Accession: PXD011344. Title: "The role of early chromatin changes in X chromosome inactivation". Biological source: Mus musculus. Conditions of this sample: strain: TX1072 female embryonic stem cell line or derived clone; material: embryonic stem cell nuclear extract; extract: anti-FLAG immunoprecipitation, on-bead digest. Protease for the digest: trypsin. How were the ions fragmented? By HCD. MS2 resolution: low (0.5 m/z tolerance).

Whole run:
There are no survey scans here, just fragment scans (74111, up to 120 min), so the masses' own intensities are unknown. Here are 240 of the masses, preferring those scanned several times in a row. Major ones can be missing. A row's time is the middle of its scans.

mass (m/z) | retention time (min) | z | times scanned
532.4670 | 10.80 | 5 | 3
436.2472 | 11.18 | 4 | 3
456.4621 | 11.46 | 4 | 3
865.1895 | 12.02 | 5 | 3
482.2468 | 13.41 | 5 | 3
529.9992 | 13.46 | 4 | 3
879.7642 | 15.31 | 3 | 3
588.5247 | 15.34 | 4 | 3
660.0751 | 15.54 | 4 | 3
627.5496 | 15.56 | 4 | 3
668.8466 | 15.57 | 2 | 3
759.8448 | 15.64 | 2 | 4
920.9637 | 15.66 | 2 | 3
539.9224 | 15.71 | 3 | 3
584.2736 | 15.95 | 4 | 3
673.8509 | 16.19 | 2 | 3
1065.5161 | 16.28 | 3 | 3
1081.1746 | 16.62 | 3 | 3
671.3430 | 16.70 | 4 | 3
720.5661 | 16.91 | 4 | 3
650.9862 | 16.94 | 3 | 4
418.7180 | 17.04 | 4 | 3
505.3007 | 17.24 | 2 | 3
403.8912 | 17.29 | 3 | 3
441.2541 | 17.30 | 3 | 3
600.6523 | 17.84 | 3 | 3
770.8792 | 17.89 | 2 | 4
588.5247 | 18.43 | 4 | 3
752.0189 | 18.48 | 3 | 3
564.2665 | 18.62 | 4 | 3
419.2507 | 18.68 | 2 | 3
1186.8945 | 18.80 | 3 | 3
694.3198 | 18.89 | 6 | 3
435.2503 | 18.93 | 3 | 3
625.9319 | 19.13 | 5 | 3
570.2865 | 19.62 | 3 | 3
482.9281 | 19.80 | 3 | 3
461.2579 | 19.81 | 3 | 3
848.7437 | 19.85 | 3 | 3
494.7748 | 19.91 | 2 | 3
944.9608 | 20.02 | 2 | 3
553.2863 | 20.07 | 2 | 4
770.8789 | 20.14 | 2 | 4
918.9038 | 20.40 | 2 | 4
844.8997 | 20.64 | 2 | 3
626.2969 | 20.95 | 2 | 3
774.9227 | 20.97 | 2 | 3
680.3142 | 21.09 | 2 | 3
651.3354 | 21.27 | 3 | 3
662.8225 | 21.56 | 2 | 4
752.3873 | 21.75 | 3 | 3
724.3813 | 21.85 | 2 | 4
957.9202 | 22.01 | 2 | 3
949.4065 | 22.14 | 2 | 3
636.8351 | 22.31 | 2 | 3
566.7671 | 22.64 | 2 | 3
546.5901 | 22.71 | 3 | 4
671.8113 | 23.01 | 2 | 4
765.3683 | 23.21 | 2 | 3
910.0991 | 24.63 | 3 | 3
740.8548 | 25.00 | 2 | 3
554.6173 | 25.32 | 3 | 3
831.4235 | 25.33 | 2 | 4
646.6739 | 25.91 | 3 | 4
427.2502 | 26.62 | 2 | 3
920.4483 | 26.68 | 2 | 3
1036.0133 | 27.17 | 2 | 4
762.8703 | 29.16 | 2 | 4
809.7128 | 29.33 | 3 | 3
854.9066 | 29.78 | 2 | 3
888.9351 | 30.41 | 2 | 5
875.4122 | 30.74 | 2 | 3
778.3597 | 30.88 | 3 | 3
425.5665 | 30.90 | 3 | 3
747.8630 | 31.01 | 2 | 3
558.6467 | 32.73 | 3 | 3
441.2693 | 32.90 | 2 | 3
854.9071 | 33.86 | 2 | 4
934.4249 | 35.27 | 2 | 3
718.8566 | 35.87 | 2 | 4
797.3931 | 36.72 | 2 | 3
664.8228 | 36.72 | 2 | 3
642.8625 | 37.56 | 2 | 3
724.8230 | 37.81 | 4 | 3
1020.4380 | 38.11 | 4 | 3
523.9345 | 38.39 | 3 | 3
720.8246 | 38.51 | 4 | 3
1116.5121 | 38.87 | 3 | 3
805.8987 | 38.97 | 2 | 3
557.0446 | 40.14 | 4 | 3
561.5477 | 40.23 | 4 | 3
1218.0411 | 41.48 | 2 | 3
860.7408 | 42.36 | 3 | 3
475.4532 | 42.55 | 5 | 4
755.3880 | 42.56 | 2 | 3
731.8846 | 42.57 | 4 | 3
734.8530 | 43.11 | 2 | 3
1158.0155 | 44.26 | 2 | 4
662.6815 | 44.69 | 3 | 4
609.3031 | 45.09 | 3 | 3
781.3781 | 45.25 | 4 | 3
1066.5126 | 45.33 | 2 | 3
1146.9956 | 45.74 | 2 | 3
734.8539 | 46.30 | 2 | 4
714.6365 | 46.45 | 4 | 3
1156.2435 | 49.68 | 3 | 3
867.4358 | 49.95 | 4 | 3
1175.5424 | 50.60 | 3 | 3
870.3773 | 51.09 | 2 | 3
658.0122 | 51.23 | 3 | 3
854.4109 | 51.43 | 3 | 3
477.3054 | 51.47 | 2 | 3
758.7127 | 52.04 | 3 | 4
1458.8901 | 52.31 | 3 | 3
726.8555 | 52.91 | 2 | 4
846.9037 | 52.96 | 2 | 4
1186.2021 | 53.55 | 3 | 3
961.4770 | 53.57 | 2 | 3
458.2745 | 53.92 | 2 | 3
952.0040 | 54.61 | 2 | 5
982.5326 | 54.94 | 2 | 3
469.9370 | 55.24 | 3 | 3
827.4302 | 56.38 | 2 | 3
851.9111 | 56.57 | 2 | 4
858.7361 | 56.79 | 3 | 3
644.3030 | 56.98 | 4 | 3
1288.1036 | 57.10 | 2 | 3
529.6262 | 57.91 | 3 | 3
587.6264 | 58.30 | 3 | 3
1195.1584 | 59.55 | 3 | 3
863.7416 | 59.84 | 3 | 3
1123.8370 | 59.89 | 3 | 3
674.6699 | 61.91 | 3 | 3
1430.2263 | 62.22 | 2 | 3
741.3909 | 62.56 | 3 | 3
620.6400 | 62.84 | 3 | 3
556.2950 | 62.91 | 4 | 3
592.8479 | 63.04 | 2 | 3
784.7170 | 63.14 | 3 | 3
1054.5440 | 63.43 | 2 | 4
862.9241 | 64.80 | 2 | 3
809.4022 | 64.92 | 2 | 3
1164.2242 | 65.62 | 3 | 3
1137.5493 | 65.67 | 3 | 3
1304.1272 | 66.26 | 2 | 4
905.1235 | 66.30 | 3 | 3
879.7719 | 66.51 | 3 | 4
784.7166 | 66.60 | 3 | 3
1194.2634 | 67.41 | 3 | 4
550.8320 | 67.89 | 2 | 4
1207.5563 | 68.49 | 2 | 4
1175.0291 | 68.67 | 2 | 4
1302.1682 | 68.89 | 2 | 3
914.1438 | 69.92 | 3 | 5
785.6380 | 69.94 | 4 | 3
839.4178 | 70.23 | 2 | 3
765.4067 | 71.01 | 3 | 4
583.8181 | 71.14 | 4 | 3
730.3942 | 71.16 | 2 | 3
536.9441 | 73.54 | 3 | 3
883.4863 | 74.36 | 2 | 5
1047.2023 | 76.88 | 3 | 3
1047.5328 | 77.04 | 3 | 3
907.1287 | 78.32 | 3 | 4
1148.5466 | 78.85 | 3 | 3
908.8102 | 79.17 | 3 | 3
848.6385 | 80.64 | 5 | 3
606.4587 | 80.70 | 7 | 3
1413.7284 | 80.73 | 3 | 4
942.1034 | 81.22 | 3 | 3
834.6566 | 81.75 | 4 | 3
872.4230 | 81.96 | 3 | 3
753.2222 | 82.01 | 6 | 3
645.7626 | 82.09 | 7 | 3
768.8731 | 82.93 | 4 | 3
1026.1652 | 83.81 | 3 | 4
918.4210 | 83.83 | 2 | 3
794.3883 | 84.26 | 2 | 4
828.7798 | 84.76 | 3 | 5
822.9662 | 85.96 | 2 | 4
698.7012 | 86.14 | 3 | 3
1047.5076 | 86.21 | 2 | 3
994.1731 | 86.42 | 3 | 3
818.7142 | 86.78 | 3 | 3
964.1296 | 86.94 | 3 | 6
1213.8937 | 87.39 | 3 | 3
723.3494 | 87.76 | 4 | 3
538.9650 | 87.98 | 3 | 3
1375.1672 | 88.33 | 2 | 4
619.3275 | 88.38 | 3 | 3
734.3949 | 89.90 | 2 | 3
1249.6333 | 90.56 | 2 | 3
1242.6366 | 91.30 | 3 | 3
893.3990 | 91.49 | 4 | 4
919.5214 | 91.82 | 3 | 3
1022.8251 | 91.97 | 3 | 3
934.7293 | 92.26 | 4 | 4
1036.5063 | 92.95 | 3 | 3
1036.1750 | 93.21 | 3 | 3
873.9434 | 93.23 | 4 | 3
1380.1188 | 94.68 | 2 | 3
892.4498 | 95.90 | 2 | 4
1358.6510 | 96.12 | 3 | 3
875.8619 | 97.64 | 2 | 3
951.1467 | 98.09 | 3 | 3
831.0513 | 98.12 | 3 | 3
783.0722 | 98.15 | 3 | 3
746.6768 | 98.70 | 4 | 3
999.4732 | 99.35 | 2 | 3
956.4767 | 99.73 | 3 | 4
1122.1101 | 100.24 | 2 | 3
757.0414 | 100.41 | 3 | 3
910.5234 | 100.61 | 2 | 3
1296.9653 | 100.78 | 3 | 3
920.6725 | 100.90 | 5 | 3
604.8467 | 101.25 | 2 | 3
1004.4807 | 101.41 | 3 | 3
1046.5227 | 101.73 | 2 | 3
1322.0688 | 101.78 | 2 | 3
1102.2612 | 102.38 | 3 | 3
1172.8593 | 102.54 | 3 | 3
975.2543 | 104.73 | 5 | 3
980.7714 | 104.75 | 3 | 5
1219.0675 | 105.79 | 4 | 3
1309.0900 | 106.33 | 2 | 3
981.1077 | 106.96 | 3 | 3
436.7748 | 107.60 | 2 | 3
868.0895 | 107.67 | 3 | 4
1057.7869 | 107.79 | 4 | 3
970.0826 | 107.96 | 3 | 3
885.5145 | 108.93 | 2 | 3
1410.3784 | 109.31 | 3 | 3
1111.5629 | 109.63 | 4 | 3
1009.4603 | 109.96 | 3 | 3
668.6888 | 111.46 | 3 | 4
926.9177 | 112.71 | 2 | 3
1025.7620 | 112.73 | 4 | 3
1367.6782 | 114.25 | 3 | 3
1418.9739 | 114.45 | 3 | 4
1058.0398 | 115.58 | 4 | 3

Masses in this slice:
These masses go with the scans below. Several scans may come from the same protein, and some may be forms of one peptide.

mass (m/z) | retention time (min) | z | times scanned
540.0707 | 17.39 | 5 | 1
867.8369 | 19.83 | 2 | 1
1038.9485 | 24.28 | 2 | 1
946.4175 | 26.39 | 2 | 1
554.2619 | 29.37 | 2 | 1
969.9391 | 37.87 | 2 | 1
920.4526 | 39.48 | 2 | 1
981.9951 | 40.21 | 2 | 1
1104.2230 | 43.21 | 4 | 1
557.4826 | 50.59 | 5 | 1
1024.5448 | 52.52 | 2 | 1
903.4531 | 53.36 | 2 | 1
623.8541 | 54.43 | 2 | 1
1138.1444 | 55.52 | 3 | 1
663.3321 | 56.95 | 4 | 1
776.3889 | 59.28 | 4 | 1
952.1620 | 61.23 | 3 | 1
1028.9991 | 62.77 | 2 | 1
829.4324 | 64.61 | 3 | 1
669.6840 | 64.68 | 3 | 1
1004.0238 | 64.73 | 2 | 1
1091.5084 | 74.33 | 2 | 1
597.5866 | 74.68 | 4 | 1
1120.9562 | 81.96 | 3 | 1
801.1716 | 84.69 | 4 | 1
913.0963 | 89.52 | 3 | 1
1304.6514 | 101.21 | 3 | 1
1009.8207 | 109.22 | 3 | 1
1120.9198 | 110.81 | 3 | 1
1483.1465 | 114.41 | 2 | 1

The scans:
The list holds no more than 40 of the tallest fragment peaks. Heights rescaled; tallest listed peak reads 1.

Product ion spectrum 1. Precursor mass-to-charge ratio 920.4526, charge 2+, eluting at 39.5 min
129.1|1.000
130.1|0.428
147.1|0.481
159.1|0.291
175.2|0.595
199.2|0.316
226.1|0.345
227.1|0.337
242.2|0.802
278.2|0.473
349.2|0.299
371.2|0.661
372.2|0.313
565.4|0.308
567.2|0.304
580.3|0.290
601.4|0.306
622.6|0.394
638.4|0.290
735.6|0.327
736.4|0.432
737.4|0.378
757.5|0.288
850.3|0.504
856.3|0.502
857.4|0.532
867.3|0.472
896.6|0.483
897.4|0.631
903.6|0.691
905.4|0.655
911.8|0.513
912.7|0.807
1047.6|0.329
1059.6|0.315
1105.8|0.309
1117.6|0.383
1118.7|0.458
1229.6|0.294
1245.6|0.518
Sequence: LQELQNKEYECLAMK - secure
From: Centromere-associated protein E (Cenpe, Q6RT24)
Ion assignments:
m/z 129.1: y1-H2O
m/z 147.1: y1
m/z 242.2: b2
m/z 278.2: y2
m/z 349.2: y3
m/z 371.2: b3
m/z 565.4: y5
m/z 638.4: b10++
m/z 735.6: y12++
m/z 857.4: y7
m/z 911.8: prec-H2O++

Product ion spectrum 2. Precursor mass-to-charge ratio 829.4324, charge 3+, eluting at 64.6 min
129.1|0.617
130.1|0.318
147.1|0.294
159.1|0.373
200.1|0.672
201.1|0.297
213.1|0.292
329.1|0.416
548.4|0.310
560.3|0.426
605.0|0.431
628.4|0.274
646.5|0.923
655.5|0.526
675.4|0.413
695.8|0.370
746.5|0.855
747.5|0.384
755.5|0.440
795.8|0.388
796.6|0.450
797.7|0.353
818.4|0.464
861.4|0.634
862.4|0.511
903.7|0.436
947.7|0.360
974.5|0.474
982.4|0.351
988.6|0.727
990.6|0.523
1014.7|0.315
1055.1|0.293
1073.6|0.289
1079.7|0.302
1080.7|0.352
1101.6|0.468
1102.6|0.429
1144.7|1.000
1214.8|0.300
Sequence: AQEMEKDQLAQLLDEKDLLQK - probable
From: Centromere-associated protein E (Cenpe, Q6RT24)
Ion assignments:
m/z 129.1: y1-H2O
m/z 147.1: y1
m/z 200.1: b2
m/z 329.1: b3
m/z 988.6: y8
m/z 1073.6: b9
m/z 1079.7: y18++
m/z 1101.6: y9
m/z 1214.8: y10

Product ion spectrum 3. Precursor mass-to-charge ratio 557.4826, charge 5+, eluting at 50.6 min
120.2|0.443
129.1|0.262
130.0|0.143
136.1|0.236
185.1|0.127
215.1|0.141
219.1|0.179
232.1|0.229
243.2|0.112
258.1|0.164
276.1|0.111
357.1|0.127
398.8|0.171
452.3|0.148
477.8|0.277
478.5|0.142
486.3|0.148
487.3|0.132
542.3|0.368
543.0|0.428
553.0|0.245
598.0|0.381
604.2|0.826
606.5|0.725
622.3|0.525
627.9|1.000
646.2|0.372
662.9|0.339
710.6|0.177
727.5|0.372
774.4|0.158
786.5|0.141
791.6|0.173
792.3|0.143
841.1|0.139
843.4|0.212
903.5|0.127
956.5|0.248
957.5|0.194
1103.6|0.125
Sequence: SENRGELGIFVQEIQEGSVAHRDGR - secure
From: Multiple PDZ domain protein (Mpdz, Q8VBX6)
Ion assignments:
m/z 120.2: imm F
m/z 215.1: y2-NH3
m/z 232.1: y2
m/z 477.8: y9++
m/z 486.3: y4-NH3
m/z 542.3: y10++
m/z 606.5: y11++
m/z 662.9: y12++
m/z 727.5: y13++
m/z 786.5: b7
m/z 791.6: y14++
m/z 841.1: y15++
m/z 843.4: b8
m/z 956.5: b9
m/z 957.5: b9 13C
m/z 1103.6: b10

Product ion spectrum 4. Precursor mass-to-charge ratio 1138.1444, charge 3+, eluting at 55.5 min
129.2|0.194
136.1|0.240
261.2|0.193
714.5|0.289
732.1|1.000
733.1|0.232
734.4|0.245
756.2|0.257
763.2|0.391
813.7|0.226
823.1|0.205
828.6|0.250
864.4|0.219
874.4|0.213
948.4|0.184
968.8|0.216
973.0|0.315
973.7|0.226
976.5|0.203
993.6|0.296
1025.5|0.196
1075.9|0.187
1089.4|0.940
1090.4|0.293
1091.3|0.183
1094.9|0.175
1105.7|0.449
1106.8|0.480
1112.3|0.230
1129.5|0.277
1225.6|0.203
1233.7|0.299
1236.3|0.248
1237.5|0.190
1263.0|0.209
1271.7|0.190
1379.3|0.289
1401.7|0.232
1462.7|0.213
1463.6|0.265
Sequence: ALEETEEDHEEDPMMYPEMELESEKENK with an M+1 precursor - probable
From: Gap junction gamma-1 protein (Gjc1, P28229)
Ion assignments:
m/z 129.2: y1-H2O
m/z 136.1: imm Y
m/z 261.2: y2
m/z 714.5: b12++
m/z 732.1: y12++
m/z 734.4: y6
m/z 763.2: b13++
m/z 813.7: y13++
m/z 828.6: b14++
m/z 976.5: y8
m/z 1089.4: b27+++
m/z 1105.7: y9
m/z 1462.7: y12

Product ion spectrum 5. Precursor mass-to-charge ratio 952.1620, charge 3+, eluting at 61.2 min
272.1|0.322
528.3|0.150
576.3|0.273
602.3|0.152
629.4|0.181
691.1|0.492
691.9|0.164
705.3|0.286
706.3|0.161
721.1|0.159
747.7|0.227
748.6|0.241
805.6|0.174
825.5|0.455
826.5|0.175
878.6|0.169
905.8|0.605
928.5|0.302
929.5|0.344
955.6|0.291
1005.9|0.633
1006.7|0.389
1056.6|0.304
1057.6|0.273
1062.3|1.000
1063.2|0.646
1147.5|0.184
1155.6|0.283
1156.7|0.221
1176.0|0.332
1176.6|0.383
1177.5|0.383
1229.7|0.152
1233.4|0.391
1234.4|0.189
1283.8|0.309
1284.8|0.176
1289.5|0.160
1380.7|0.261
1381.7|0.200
Sequence: TSTTNGGILTVSIDNPGAVQCPVTQKPR - secure
From: UAP56-interacting factor (Fyttd1, Q91Z49)
Ion assignments:
m/z 272.1: y2
m/z 528.3: y4
m/z 602.3: b7-NH3
m/z 629.4: y5
m/z 691.1: y13++
m/z 747.7: y14++
m/z 805.6: y15++
m/z 825.5: y7
m/z 826.5: y7 13C
m/z 905.8: y17++
m/z 928.5: y8
m/z 1005.9: y19++
m/z 1056.6: y9
m/z 1062.3: y20++
m/z 1147.5: y22++
m/z 1155.6: y10
m/z 1156.7: y10 13C
m/z 1176.0: y23++
m/z 1283.8: y12
m/z 1284.8: y12 13C
m/z 1380.7: y13
m/z 1381.7: y13 13C

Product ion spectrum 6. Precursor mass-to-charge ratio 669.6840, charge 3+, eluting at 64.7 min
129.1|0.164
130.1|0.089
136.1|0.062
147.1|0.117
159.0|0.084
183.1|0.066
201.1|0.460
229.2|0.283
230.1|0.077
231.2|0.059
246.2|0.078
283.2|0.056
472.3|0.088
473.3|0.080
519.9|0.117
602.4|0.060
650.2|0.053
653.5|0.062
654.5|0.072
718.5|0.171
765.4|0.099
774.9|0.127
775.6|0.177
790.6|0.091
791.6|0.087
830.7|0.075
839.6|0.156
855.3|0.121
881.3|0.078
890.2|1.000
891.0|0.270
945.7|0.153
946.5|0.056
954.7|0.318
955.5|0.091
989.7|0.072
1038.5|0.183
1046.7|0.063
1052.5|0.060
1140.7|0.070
Sequence: VETEIQRVSEAYENLVK - secure
From: Angiomotin (Amot, Q8VHG2)
Ion assignments:
m/z 129.1: y1-H2O
m/z 136.1: imm Y
m/z 147.1: y1
m/z 201.1: a2
m/z 229.2: b2
m/z 246.2: y2
m/z 602.4: y5
m/z 654.5: y11++
m/z 718.5: y12++
m/z 765.4: y6
m/z 774.9: y13++
m/z 839.6: y14++
m/z 890.2: y15++
m/z 945.7: y16-H2O++
m/z 954.7: y16++
m/z 1052.5: y9

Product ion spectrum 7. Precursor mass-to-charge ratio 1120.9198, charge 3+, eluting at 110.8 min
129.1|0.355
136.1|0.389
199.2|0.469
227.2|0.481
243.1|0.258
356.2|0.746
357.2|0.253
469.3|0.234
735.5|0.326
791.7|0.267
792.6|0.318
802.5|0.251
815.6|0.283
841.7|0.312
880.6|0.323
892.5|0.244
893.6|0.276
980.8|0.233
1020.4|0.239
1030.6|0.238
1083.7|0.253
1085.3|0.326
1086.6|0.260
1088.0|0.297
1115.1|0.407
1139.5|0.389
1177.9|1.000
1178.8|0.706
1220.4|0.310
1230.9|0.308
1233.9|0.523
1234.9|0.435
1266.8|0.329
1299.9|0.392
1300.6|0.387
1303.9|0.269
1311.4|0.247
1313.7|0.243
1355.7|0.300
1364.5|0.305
Sequence: LLEIYEMLGEEEDIVNPSN[Deamidated]ELIKEGQILK with an M+1 precursor - uncertain / LLEIYEMLGEEEDIVNPSNELIKEGQILK with an M+2 precursor - uncertain
The 1 Da shift has two readings: isotope or deamidation.
From: FYVE, RhoGEF and PH domain-containing protein 4 (Fgd4, Q91ZT5)
Ion assignments, assuming the first:
m/z 129.1: y1-H2O
m/z 136.1: imm Y
m/z 199.2: a2
m/z 227.2: b2
m/z 243.1: y2-NH3
m/z 356.2: b3
m/z 357.2: b3 13C
m/z 469.3: b4
m/z 735.5: y13++
m/z 792.6: y14++
m/z 815.6: y7
m/z 841.7: y15++
m/z 892.5: b7
m/z 1020.4: y18++
m/z 1085.3: y19++
m/z 1086.6: b19-H2O++
m/z 1177.9: y21++
m/z 1299.9: y23++
m/z 1355.7: y12-NH3 or y24-H2O++
m/z 1364.5: y24++

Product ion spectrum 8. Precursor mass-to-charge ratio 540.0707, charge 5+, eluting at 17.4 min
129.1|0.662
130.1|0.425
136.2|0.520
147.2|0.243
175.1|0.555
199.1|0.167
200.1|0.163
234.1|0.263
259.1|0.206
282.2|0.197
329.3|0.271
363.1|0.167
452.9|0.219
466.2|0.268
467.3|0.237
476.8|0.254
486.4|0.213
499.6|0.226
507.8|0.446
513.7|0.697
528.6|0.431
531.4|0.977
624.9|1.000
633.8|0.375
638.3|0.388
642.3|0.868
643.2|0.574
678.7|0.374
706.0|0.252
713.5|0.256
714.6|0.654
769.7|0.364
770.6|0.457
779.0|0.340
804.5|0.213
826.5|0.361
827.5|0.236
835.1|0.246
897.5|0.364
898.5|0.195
Sequence: MAQERLDLAIQAYHHQNNPHGPR - probable
From: Gap junction gamma-1 protein (Gjc1, P28229)
Ion assignments:
m/z 136.2: imm Y
m/z 175.1: y1
m/z 282.2: y5++
m/z 329.3: y3
m/z 452.9: y11+++
m/z 466.2: y4
m/z 476.8: y12+++
m/z 678.7: y11++
m/z 714.6: y12++
m/z 835.1: y14++

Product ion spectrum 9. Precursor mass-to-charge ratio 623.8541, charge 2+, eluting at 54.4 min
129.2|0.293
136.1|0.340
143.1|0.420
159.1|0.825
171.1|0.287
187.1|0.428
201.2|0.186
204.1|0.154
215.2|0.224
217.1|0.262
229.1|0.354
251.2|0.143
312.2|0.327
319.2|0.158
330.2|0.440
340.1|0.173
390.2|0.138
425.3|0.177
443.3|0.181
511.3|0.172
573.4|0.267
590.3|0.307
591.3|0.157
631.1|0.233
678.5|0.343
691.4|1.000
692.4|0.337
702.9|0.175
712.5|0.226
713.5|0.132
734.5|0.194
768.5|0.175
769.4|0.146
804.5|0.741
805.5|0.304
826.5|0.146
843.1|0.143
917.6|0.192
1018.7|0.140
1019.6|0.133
Sequence: IDTLITSLSQR - secure
From: Centromere-associated protein E (Cenpe, Q6RT24)
Ion assignments:
m/z 201.2: a2
m/z 229.1: b2
m/z 312.2: b3-H2O
m/z 330.2: b3
m/z 390.2: y3
m/z 425.3: b4-H2O
m/z 443.3: b4
m/z 573.4: y5-NH3
m/z 590.3: y5
m/z 591.3: y5 13C
m/z 691.4: y6
m/z 692.4: y6 13C
m/z 804.5: y7
m/z 805.5: y7 13C
m/z 917.6: y8
m/z 1018.7: y9

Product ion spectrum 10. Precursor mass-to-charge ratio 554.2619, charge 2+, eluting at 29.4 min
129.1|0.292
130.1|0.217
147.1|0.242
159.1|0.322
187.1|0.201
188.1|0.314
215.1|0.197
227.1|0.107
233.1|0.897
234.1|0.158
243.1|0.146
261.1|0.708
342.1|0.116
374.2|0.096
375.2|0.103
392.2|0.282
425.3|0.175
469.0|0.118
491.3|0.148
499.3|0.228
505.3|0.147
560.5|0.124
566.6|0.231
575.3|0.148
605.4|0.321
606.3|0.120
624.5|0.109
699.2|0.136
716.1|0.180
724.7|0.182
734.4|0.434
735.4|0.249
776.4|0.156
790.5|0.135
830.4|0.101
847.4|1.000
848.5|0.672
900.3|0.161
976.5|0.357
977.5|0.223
Sequence: MELENVNMK - secure
From: Centromere-associated protein E (Cenpe, Q6RT24)
Ion assignments:
m/z 129.1: y1-H2O
m/z 147.1: y1
m/z 233.1: a2
m/z 243.1: b2-H2O
m/z 261.1: b2
m/z 374.2: b3
m/z 375.2: y3-NH3
m/z 392.2: y3
m/z 491.3: y4
m/z 605.4: y5
m/z 606.3: y5 13C
m/z 699.2: b6-NH3
m/z 734.4: y6
m/z 735.4: y6 13C
m/z 830.4: b7 or y7-NH3
m/z 847.4: y7
m/z 848.5: y7 13C
m/z 976.5: y8
m/z 977.5: y8 13C

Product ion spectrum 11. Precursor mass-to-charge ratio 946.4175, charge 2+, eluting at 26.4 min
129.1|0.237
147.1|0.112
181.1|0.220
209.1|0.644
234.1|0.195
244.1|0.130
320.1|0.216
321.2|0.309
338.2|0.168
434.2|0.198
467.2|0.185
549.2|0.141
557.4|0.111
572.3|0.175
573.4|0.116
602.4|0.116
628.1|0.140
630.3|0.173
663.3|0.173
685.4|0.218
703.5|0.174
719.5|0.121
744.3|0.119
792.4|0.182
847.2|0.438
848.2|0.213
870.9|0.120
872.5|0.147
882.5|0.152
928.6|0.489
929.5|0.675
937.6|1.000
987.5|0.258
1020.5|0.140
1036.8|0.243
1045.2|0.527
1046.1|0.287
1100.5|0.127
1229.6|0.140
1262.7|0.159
Sequence: HAEEYNQDLENDLSSK - secure
From: Centromere-associated protein E (Cenpe, Q6RT24)
Ion assignments:
m/z 129.1: y1-H2O
m/z 147.1: y1
m/z 181.1: a2
m/z 209.1: b2
m/z 234.1: y2
m/z 320.1: b3-H2O
m/z 321.2: y3
m/z 338.2: b3
m/z 434.2: y4
m/z 467.2: b4
m/z 549.2: y5
m/z 630.3: b5
m/z 663.3: y6
m/z 744.3: b6
m/z 792.4: y7
m/z 872.5: b7
m/z 937.6: prec-H2O++
m/z 987.5: b8
m/z 1020.5: y9
m/z 1100.5: b9
m/z 1229.6: b10
m/z 1262.7: y11

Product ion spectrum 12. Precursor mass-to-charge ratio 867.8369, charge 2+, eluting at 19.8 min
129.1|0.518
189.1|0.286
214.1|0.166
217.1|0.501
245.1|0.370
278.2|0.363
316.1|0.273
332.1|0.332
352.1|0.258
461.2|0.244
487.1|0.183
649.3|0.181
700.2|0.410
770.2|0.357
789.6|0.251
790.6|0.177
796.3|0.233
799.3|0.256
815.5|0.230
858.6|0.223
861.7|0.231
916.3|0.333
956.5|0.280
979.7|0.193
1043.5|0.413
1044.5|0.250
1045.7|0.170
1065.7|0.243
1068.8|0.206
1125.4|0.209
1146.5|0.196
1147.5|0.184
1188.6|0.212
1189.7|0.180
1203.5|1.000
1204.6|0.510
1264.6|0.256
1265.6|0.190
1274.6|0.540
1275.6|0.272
Sequence: SEDEAGCSSVDEESYK - secure
From: Arginine/serine-rich coiled-coil protein 2 (Rsrc2, A2RTL5)
Ion assignments:
m/z 129.1: y1-H2O
m/z 189.1: a2
m/z 217.1: b2
m/z 332.1: b3
m/z 461.2: b4
m/z 770.2: y6
m/z 815.5: y15-H2O++
m/z 956.5: y8
m/z 1043.5: y9
m/z 1044.5: y9 13C
m/z 1146.5: y10
m/z 1203.5: y11
m/z 1204.6: y11 13C
m/z 1274.6: y12
m/z 1275.6: y12 13C

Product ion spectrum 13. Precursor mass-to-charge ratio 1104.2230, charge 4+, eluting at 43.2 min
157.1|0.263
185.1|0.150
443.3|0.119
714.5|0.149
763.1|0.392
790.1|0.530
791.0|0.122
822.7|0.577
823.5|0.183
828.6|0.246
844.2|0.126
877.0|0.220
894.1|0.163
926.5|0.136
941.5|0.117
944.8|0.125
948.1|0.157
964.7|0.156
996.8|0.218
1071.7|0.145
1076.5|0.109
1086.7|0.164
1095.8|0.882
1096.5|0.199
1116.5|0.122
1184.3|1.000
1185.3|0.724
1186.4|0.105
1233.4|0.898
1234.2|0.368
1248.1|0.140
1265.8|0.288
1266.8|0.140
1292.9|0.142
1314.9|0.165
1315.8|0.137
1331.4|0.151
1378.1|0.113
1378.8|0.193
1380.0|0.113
Sequence: unassigned

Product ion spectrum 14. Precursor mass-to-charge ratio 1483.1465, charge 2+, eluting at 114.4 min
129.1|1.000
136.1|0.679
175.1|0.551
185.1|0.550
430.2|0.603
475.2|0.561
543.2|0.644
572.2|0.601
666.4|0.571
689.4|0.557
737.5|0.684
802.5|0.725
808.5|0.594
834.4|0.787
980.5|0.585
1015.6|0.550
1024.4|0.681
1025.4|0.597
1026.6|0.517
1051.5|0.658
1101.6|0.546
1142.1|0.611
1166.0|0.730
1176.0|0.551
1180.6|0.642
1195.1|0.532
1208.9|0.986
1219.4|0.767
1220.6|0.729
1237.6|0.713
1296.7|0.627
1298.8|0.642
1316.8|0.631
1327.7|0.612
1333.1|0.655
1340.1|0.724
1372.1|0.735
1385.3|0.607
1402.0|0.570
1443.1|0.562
Sequence: no reliable match

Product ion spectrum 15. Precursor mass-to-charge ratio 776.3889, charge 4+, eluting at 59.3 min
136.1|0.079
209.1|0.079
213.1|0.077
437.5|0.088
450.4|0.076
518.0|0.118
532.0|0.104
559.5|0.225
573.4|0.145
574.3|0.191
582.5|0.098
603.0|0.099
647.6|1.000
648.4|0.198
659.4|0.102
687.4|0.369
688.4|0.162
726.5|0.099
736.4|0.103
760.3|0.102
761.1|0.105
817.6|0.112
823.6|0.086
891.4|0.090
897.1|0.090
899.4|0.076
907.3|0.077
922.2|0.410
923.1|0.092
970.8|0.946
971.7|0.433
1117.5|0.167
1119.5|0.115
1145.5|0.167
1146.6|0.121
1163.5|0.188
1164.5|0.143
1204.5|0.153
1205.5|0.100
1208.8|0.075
Sequence: AHLDHIPDYTPPLLTTISPEQESDERK - secure
From: CLK4-associating serine/arginine rich protein (Clasrp, Q8CFC7)
Ion assignments:
m/z 136.1: imm Y
m/z 209.1: b2
m/z 450.4: b8++
m/z 532.0: b9++
m/z 559.5: y9++
m/z 574.3: b5
m/z 582.5: b10++
m/z 603.0: y10++
m/z 647.6: y17+++
m/z 659.4: y11++ or a6
m/z 687.4: b6
m/z 688.4: b6 13C
m/z 760.3: y13++
m/z 891.4: y7
m/z 899.4: b8
m/z 922.2: y16++
m/z 970.8: y17++
m/z 1117.5: y9
m/z 1145.5: b10-H2O
m/z 1146.6: b10-H2O 13C
m/z 1163.5: b10
m/z 1164.5: b10 13C
m/z 1204.5: y10
m/z 1205.5: y10 13C
m/z 1208.8: y21++

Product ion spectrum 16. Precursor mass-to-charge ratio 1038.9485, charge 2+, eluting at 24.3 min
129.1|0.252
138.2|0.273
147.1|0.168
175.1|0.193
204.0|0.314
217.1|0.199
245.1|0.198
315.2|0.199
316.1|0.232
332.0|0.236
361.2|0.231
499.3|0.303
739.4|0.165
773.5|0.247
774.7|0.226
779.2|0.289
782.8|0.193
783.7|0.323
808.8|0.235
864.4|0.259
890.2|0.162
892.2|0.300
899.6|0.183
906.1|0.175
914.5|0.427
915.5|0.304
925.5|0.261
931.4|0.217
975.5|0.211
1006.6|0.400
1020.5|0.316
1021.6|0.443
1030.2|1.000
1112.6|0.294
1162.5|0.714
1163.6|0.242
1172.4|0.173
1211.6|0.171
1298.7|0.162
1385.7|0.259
Compared with scan 12, this peptide measures about 342.22 Da heavier. Shared peaks include that scan's b2 and b3. Shifted by that mass: scan 12's y6 to 1112.6 (y9 here), y8 to 1298.7 (y11 here), y9 to 1385.7 (y12 here).
Sequence: SEDEAGCSSVDEESYKTLK - secure
From: Arginine/serine-rich coiled-coil protein 2 (Rsrc2, A2RTL5)
Ion assignments:
m/z 129.1: y1-H2O
m/z 147.1: y1
m/z 217.1: b2
m/z 332.0: b3
m/z 361.2: y3
m/z 739.4: y6
m/z 773.5: y14++
m/z 779.2: b8
m/z 808.8: y15++
m/z 864.4: y16-H2O++
m/z 1030.2: prec-H2O++
m/z 1112.6: y9
m/z 1211.6: y10
m/z 1298.7: y11
m/z 1385.7: y12

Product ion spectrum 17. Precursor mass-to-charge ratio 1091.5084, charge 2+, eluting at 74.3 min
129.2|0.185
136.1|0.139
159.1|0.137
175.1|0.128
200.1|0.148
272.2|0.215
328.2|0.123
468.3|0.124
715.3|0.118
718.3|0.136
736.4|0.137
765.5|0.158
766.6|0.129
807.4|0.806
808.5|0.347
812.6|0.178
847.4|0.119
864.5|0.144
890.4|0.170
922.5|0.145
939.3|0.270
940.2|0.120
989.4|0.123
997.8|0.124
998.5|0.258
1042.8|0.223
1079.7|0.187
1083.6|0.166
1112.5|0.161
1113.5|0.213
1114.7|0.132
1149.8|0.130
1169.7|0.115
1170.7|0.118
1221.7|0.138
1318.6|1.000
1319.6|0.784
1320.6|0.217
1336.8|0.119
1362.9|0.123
Sequence: AQQSASYQPMPADPFAMVSR - probable
From: Angiomotin (Amot, Q8VHG2)
Ion assignments:
m/z 136.1: imm Y
m/z 175.1: y1
m/z 200.1: b2
m/z 328.2: b3
m/z 468.3: b5-H2O
m/z 718.3: b7-H2O
m/z 736.4: b7
m/z 807.4: y7
m/z 808.5: y7 13C
m/z 847.4: b8-NH3
m/z 864.5: b8
m/z 922.5: y8
m/z 1221.7: y11
m/z 1318.6: y12
m/z 1319.6: y12 13C

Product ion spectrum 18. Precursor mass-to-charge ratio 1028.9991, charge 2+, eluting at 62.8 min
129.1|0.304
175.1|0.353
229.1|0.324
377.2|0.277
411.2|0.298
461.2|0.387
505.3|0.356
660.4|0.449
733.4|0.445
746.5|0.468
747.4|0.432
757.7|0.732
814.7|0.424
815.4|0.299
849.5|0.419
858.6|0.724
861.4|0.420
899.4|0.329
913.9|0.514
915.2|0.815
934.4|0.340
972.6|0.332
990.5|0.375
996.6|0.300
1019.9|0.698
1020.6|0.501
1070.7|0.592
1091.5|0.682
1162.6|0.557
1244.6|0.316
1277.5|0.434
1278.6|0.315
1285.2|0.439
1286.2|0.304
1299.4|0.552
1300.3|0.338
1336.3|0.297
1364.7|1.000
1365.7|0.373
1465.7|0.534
Sequence: IDLSYTSDATEDLKQAMR - secure
From: Centromere-associated protein E (Cenpe, Q6RT24)
Ion assignments:
m/z 175.1: y1
m/z 229.1: b2
m/z 377.2: y3
m/z 411.2: b4-H2O
m/z 505.3: y4
m/z 733.4: y13++
m/z 746.5: y6
m/z 815.4: y14++
m/z 858.6: y15++
m/z 861.4: y7
m/z 915.2: y16++
m/z 972.6: y17++
m/z 990.5: y8
m/z 1019.9: prec-H2O++
m/z 1091.5: y9
m/z 1162.6: y10
m/z 1277.5: y11
m/z 1278.6: y11 13C
m/z 1364.7: y12
m/z 1365.7: y12 13C
m/z 1465.7: y13

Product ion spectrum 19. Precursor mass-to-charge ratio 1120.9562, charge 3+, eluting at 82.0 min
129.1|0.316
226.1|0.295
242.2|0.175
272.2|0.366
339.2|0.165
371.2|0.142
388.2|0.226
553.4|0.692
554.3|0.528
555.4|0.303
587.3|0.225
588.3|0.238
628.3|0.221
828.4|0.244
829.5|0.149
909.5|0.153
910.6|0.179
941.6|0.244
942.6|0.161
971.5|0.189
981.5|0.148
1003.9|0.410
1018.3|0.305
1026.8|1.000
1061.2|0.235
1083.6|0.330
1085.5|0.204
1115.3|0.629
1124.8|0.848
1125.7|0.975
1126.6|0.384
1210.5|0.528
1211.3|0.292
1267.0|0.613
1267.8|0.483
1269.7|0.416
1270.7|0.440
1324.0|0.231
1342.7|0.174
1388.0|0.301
Sequence: LKETDQILAINGQVLDQTITHQQAISILQK with an M+1 precursor - uncertain / LKETDQILAIN[Deamidated]GQVLDQTITHQQAISILQK - outside chance / LKETDQILAINGQVLDQTITHQ[Deamidated]QAISILQK - outside chance / LKETDQILAINGQVLDQTITHQQ[Deamidated]AISILQK - outside chance
From: Multiple PDZ domain protein (Mpdz, Q8VBX6), if the peptide is right
Ion assignments, assuming the first:
m/z 129.1: y1-H2O
m/z 242.2: b2
m/z 371.2: b3
m/z 388.2: y3
m/z 587.3: b5
m/z 588.3: y5
m/z 828.4: b7
m/z 829.5: b7 13C
m/z 941.6: b8
m/z 942.6: b8 13C
m/z 1061.2: y19++
m/z 1125.7: b10
m/z 1126.6: b10 13C
m/z 1210.5: y22++
m/z 1267.0: y23++

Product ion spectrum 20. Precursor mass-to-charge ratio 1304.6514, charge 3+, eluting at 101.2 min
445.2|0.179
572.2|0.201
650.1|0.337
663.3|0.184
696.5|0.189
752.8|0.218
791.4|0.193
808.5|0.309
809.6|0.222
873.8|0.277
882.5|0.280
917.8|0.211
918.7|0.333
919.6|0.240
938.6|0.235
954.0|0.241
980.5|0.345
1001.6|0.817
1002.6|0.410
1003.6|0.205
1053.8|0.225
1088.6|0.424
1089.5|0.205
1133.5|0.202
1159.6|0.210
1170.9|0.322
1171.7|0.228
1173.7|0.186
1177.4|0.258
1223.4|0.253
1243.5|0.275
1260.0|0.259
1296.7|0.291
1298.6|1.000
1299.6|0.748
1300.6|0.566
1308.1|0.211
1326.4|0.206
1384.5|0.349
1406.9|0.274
Sequence: QTIAHQQQQLTNLQMAAVTMGFGDPLSPLQSMAAQR with an M+1 precursor - probable
From: Poly(U)-binding-splicing factor PUF60 (Puf60, Q3UEB3)
Ion assignments:
m/z 445.2: y4
m/z 650.1: y12++
m/z 663.3: y6
m/z 696.5: b12++
m/z 791.4: y7
m/z 882.5: b15++
m/z 917.8: b16++
m/z 954.0: y18++
m/z 1001.6: y9
m/z 1002.6: y9 13C
m/z 1053.8: b19++
m/z 1088.6: y10
m/z 1089.5: y10 13C
m/z 1159.6: b10-NH3

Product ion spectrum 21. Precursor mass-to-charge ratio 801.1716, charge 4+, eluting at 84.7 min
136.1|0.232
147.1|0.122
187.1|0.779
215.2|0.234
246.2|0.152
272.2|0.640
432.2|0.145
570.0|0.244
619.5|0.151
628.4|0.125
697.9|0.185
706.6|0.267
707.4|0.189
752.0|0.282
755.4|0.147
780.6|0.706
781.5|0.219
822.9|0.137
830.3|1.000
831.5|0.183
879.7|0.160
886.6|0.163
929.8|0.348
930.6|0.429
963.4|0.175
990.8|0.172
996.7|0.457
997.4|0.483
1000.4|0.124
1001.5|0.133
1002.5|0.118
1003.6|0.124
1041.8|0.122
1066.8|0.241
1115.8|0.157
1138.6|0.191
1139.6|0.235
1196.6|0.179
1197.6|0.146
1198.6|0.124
Sequence: TITLDRGPDGLGFSIVGGYGSPHGDLPIYVK - probable
From: Multiple PDZ domain protein (Mpdz, Q8VBX6)
Ion assignments:
m/z 136.1: imm Y
m/z 147.1: y1
m/z 187.1: a2
m/z 215.2: b2
m/z 246.2: y2
m/z 570.0: y10++
m/z 619.5: y5
m/z 752.0: y14++
m/z 780.6: y15++
m/z 830.3: y16++
m/z 886.6: y17++
m/z 929.8: y18++
m/z 996.7: y29+++
m/z 1003.6: y19++
m/z 1041.8: y9
m/z 1138.6: y10
m/z 1139.6: b11
m/z 1196.6: b12
m/z 1197.6: b12 13C

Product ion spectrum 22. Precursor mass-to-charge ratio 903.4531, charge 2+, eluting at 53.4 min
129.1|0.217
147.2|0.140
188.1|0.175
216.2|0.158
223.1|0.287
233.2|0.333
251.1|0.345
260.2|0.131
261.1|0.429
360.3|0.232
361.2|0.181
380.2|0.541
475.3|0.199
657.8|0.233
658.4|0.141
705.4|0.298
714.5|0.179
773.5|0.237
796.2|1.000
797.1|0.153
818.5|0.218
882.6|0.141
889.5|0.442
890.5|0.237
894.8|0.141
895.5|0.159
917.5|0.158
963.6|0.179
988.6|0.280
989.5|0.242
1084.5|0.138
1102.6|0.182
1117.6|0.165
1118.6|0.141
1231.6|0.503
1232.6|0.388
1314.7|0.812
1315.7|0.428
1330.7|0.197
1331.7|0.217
Sequence: NTPYVNEVSNDEALLK - secure
From: Centromere-associated protein E (Cenpe, Q6RT24)
Ion assignments:
m/z 129.1: y1-H2O
m/z 147.2: y1
m/z 188.1: a2
m/z 216.2: b2
m/z 260.2: y2
m/z 796.2: y14++
m/z 818.5: b7
m/z 889.5: y8
m/z 890.5: y8 13C
m/z 894.8: prec-H2O++
m/z 917.5: b8
m/z 988.6: y9
m/z 1117.6: y10
m/z 1118.6: b10
m/z 1231.6: y11
m/z 1232.6: y11 13C
m/z 1330.7: y12

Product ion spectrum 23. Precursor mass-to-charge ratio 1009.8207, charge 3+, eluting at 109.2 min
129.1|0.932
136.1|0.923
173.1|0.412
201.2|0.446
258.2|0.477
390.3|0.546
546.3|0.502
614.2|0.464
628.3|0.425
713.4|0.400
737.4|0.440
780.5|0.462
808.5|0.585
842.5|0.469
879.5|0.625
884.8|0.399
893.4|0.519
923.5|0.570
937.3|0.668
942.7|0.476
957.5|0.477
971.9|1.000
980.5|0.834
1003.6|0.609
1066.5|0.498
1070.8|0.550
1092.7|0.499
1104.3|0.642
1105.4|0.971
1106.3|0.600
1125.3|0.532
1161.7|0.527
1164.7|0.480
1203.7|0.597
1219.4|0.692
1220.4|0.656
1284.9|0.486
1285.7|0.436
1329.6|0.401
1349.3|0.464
Sequence: LSQEMDLHIEEMLKDFSEN[Deamidated]DFLTIK with an M+1 precursor - outside chance / LSQEMDLHIEEMLKDFSENDFLTIK with an M+2 precursor - outside chance
The 1 Da shift has two readings: isotope or deamidation.
From: Centromere-associated protein E (Cenpe, Q6RT24), if the peptide is right
Ion assignments, assuming the first:
m/z 129.1: y1-H2O
m/z 173.1: a2
m/z 201.2: b2
m/z 737.4: y18+++
m/z 923.5: b23+++
m/z 980.5: y8 or y16++
m/z 1003.6: prec-H2O+++
m/z 1105.4: y18++
m/z 1203.7: b20++
m/z 1284.9: y21++
m/z 1329.6: y11

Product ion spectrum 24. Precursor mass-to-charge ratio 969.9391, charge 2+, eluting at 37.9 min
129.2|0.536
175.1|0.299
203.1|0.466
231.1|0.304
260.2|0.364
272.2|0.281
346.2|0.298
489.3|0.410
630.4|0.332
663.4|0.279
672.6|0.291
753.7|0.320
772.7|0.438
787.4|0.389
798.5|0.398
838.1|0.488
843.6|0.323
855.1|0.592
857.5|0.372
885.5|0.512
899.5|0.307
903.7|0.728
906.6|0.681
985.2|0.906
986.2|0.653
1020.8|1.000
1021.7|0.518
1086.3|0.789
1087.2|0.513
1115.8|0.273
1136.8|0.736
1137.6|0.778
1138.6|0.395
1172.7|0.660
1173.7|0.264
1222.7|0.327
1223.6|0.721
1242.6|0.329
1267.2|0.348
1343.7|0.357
Sequence: MVSDYTDEISHTQGDLK - probable
From: Centromere-associated protein E (Cenpe, Q6RT24)
Ion assignments:
m/z 129.2: y1-H2O
m/z 203.1: a2
m/z 231.1: b2
m/z 260.2: y2
m/z 663.4: y12-H2O++
m/z 672.6: y12++
m/z 798.5: y7
m/z 855.1: y15++
m/z 885.5: y8
m/z 1242.6: y11
m/z 1343.7: y12

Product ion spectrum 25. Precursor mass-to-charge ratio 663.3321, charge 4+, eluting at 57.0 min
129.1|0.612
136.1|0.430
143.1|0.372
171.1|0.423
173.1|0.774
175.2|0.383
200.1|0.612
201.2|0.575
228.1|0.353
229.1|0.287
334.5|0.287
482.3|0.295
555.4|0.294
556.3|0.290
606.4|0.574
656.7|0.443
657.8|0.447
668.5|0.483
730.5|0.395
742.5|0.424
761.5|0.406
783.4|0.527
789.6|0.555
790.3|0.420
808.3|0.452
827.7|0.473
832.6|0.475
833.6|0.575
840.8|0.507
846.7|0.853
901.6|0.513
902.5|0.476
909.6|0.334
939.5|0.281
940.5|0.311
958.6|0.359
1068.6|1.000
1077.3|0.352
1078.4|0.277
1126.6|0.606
Sequence: IGNGGVEEIKGHPFFEGVDWGHIR - secure
From: Serine/threonine-protein kinase 38-like (Stk38l, Q7TSE6)
Ion assignments:
m/z 143.1: a2
m/z 171.1: b2
m/z 175.2: y1
m/z 482.3: y4
m/z 668.5: y5
m/z 730.5: y12++
m/z 783.4: y6
m/z 789.6: y21+++
m/z 827.7: y14++ or y22+++
m/z 846.7: y23+++
m/z 939.5: y8
m/z 1068.6: y9
m/z 1077.3: y18++
m/z 1126.6: y19++

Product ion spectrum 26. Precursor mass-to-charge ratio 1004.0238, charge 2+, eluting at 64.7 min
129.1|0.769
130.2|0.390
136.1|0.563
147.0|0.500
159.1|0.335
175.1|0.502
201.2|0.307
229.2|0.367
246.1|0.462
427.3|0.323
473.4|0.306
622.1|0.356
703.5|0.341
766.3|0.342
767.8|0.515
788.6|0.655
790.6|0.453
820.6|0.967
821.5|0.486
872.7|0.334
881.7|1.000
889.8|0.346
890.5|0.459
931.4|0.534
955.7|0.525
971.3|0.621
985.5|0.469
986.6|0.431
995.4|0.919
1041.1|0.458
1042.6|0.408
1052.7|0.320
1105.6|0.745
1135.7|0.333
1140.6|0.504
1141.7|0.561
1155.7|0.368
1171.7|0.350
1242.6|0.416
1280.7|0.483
Same neutral mass as scan 6, in a different charge state and at about the same time. Shared peaks include scan 6's b2, y1, y2 and y9.
Sequence: VETEIQRVSEAYENLVK - secure
From: Angiomotin (Amot, Q8VHG2)
Ion assignments:
m/z 129.1: y1-H2O
m/z 136.1: imm Y
m/z 147.0: y1
m/z 201.2: a2
m/z 229.2: b2
m/z 246.1: y2
m/z 473.4: y4
m/z 703.5: b12++
m/z 995.4: prec-H2O++
m/z 1042.6: b9
m/z 1052.7: y9
m/z 1171.7: b10
m/z 1242.6: b11

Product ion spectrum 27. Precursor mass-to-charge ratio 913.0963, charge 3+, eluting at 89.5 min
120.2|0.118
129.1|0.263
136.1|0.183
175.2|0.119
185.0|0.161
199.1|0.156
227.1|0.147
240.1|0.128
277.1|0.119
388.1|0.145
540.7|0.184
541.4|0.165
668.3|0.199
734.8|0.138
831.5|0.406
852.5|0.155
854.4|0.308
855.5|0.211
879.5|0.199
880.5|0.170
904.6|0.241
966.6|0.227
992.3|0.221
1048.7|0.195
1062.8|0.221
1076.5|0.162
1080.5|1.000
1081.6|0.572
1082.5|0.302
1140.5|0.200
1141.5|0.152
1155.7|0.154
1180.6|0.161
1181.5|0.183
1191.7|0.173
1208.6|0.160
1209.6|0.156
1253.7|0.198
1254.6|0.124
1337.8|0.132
Sequence: GNFSAFMQKEIFEQPESVFNTMR - probable
From: Glutamine--fructose-6-phosphate aminotransferase [isomerizing] 2 (Gfpt2, Q9Z2Z9)
Ion assignments:
m/z 120.2: imm F
m/z 175.2: y1
m/z 388.1: b4-H2O
m/z 540.7: y9++
m/z 668.3: y5
m/z 854.4: y7
m/z 855.5: y7 13C
m/z 992.3: y16++
m/z 1048.7: y17-H2O++
m/z 1080.5: y9
m/z 1081.6: y9 13C
m/z 1140.5: b10
m/z 1141.5: b10 13C
m/z 1208.6: y10
m/z 1253.7: b11
m/z 1254.6: b11 13C

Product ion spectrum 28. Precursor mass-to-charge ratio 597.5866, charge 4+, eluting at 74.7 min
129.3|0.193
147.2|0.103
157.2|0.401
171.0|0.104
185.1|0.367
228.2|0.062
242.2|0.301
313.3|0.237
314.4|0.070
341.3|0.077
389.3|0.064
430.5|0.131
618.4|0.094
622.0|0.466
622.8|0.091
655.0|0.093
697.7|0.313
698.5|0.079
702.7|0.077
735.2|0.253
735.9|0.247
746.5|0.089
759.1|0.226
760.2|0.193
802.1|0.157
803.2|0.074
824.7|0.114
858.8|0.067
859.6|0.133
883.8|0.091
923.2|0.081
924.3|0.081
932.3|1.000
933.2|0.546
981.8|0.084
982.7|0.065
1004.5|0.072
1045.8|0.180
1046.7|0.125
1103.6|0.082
Sequence: IALGAVPYKEEIEDLKMQLVK - secure
From: Centromere-associated protein E (Cenpe, Q6RT24)
Ion assignments:
m/z 129.3: y1-H2O
m/z 147.2: y1
m/z 157.2: a2
m/z 185.1: b2
m/z 228.2: y2-H2O
m/z 341.3: y3-H2O
m/z 430.5: y7++
m/z 618.4: y5
m/z 622.0: y15+++
m/z 655.0: y16+++
m/z 697.7: y18+++
m/z 698.5: b13-H2O++
m/z 735.2: y19+++
m/z 746.5: y6
m/z 759.1: y20+++
m/z 802.1: y13++
m/z 859.6: y7
m/z 883.8: y14++
m/z 923.2: y15-H2O++
m/z 932.3: y15++
m/z 981.8: y16++
m/z 1045.8: y18++
m/z 1103.6: y9

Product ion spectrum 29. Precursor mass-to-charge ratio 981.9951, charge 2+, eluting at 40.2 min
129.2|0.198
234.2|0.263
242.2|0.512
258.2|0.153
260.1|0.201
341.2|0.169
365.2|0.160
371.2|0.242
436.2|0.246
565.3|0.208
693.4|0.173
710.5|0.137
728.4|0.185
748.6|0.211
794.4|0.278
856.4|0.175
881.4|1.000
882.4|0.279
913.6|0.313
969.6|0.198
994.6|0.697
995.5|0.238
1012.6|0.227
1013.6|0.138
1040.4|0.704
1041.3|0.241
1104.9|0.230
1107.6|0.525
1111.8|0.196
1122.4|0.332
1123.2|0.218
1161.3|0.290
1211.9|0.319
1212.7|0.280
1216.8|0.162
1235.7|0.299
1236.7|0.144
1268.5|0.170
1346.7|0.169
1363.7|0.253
Sequence: LQETQQQLLSTQEAMSK - secure
From: Centromere-associated protein E (Cenpe, Q6RT24)
Ion assignments:
m/z 129.2: y1-H2O
m/z 234.2: y2
m/z 242.2: b2
m/z 365.2: y3
m/z 371.2: b3
m/z 436.2: y4
m/z 565.3: y5
m/z 693.4: y6
m/z 710.5: b6-H2O
m/z 728.4: b6
m/z 794.4: y7
m/z 856.4: b7
m/z 881.4: y8
m/z 882.4: y8 13C
m/z 969.6: b8
m/z 994.6: y9
m/z 995.5: y9 13C
m/z 1107.6: y10
m/z 1235.7: y11
m/z 1236.7: y11 13C
m/z 1346.7: y12-NH3
m/z 1363.7: y12

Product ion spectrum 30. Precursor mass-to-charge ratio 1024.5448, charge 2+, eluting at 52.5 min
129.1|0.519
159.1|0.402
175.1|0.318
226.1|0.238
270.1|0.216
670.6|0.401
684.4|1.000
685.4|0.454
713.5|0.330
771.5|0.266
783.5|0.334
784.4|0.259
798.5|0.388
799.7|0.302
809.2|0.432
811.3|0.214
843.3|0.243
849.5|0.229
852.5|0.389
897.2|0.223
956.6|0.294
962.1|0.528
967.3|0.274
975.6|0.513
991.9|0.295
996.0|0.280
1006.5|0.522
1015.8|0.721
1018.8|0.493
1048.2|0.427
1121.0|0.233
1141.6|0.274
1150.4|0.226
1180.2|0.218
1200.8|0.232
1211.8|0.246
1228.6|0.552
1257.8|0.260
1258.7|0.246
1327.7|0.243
Sequence: GSSSLGMTVSANKDGLGVIVR - probable
From: Multiple PDZ domain protein (Mpdz, Q8VBX6)
Ion assignments:
m/z 175.1: y1
m/z 713.5: y7
m/z 771.5: y15-H2O++
m/z 809.2: y16++
m/z 956.6: y9
m/z 996.0: y20++
m/z 1015.8: prec-H2O++
m/z 1141.6: y11
m/z 1211.8: y12-NH3
m/z 1228.6: y12
m/z 1327.7: y13

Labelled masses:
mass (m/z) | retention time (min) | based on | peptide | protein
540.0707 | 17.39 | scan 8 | MAQERLDLAIQAYHHQNNPHGPR | Gjc1
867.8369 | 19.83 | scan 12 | SEDEAGCSSVDEESYK | Rsrc2
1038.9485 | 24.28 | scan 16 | SEDEAGCSSVDEESYKTLK | Rsrc2
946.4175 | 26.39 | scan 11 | HAEEYNQDLENDLSSK | Cenpe
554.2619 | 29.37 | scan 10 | MELENVNMK | Cenpe
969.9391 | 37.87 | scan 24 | MVSDYTDEISHTQGDLK | Cenpe
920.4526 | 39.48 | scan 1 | LQELQNKEYECLAMK | Cenpe
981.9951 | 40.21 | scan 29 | LQETQQQLLSTQEAMSK | Cenpe
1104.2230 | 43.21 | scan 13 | unassigned | -
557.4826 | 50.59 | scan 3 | SENRGELGIFVQEIQEGSVAHRDGR | Mpdz
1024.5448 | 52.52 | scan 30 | GSSSLGMTVSANKDGLGVIVR | Mpdz
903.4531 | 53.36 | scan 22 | NTPYVNEVSNDEALLK | Cenpe
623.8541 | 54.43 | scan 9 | IDTLITSLSQR | Cenpe
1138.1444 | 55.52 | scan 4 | ALEETEEDHEEDPMMYPEMELESEKENK with an M+1 precursor | Gjc1
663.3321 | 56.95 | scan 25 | IGNGGVEEIKGHPFFEGVDWGHIR | Stk38l
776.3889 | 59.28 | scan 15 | AHLDHIPDYTPPLLTTISPEQESDERK | Clasrp
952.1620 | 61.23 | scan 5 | TSTTNGGILTVSIDNPGAVQCPVTQKPR | Fyttd1
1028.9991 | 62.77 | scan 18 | IDLSYTSDATEDLKQAMR | Cenpe
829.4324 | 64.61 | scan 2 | AQEMEKDQLAQLLDEKDLLQK | Cenpe
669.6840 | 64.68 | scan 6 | VETEIQRVSEAYENLVK | Amot
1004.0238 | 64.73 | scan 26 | VETEIQRVSEAYENLVK | Amot
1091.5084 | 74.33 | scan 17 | AQQSASYQPMPADPFAMVSR | Amot
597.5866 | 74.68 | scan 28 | IALGAVPYKEEIEDLKMQLVK | Cenpe
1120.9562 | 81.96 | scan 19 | LKETDQILAINGQVLDQTITHQQAISILQK with an M+1 precursor (only a guess) | Mpdz, if the peptide is right
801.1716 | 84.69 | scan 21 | TITLDRGPDGLGFSIVGGYGSPHGDLPIYVK | Mpdz
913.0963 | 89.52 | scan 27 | GNFSAFMQKEIFEQPESVFNTMR | Gfpt2
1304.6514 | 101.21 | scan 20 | QTIAHQQQQLTNLQMAAVTMGFGDPLSPLQSMAAQR with an M+1 precursor | Puf60
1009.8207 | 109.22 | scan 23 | LSQEMDLHIEEMLKDFSEN[Deamidated]DFLTIK with an M+1 precursor (only a guess) | Cenpe, if the peptide is right
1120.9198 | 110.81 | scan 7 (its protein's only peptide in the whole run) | LLEIYEMLGEEEDIVNPSN[Deamidated]ELIKEGQILK with an M+1 precursor (uncertain) | Fgd4 (rests on one peptide)
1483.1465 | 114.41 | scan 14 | unassigned | -

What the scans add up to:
- Scans 1, 2, 9, 10, 11, 18, 22, 24, 28 and 29: 10 peptides of Centromere-associated protein E (Cenpe, Q6RT24). These scans cover residues 331-346, 368-388, 568-583, 611-628, 1131-1147, 1394-1404, 1521-1535, 1644-1660, 1804-1812 and 2222-2242 of its 2474 residues. Scan 23 may belong here too.
- Scans 3, 21 and 30: 3 peptides of Multiple PDZ domain protein (Mpdz, Q8VBX6). These scans cover residues 158-182, 1002-1022 and 1972-2002 of its 2055 residues. Scan 19 may belong here too.
- Scans 4 and 8: 2 peptides of Gap junction gamma-1 protein (Gjc1, P28229). These scans cover residues 126-153 and 344-366 of its 396 residues.
- Scans 6, 17 and 26: 2 peptides of Angiomotin (Amot, Q8VHG2). These scans cover residues 393-412 and 444-460 of its 1126 residues.
- Scans 12 and 16: 2 peptides of Arginine/serine-rich coiled-coil protein 2 (Rsrc2, A2RTL5). These scans cover residues 318-336 of its 376 residues.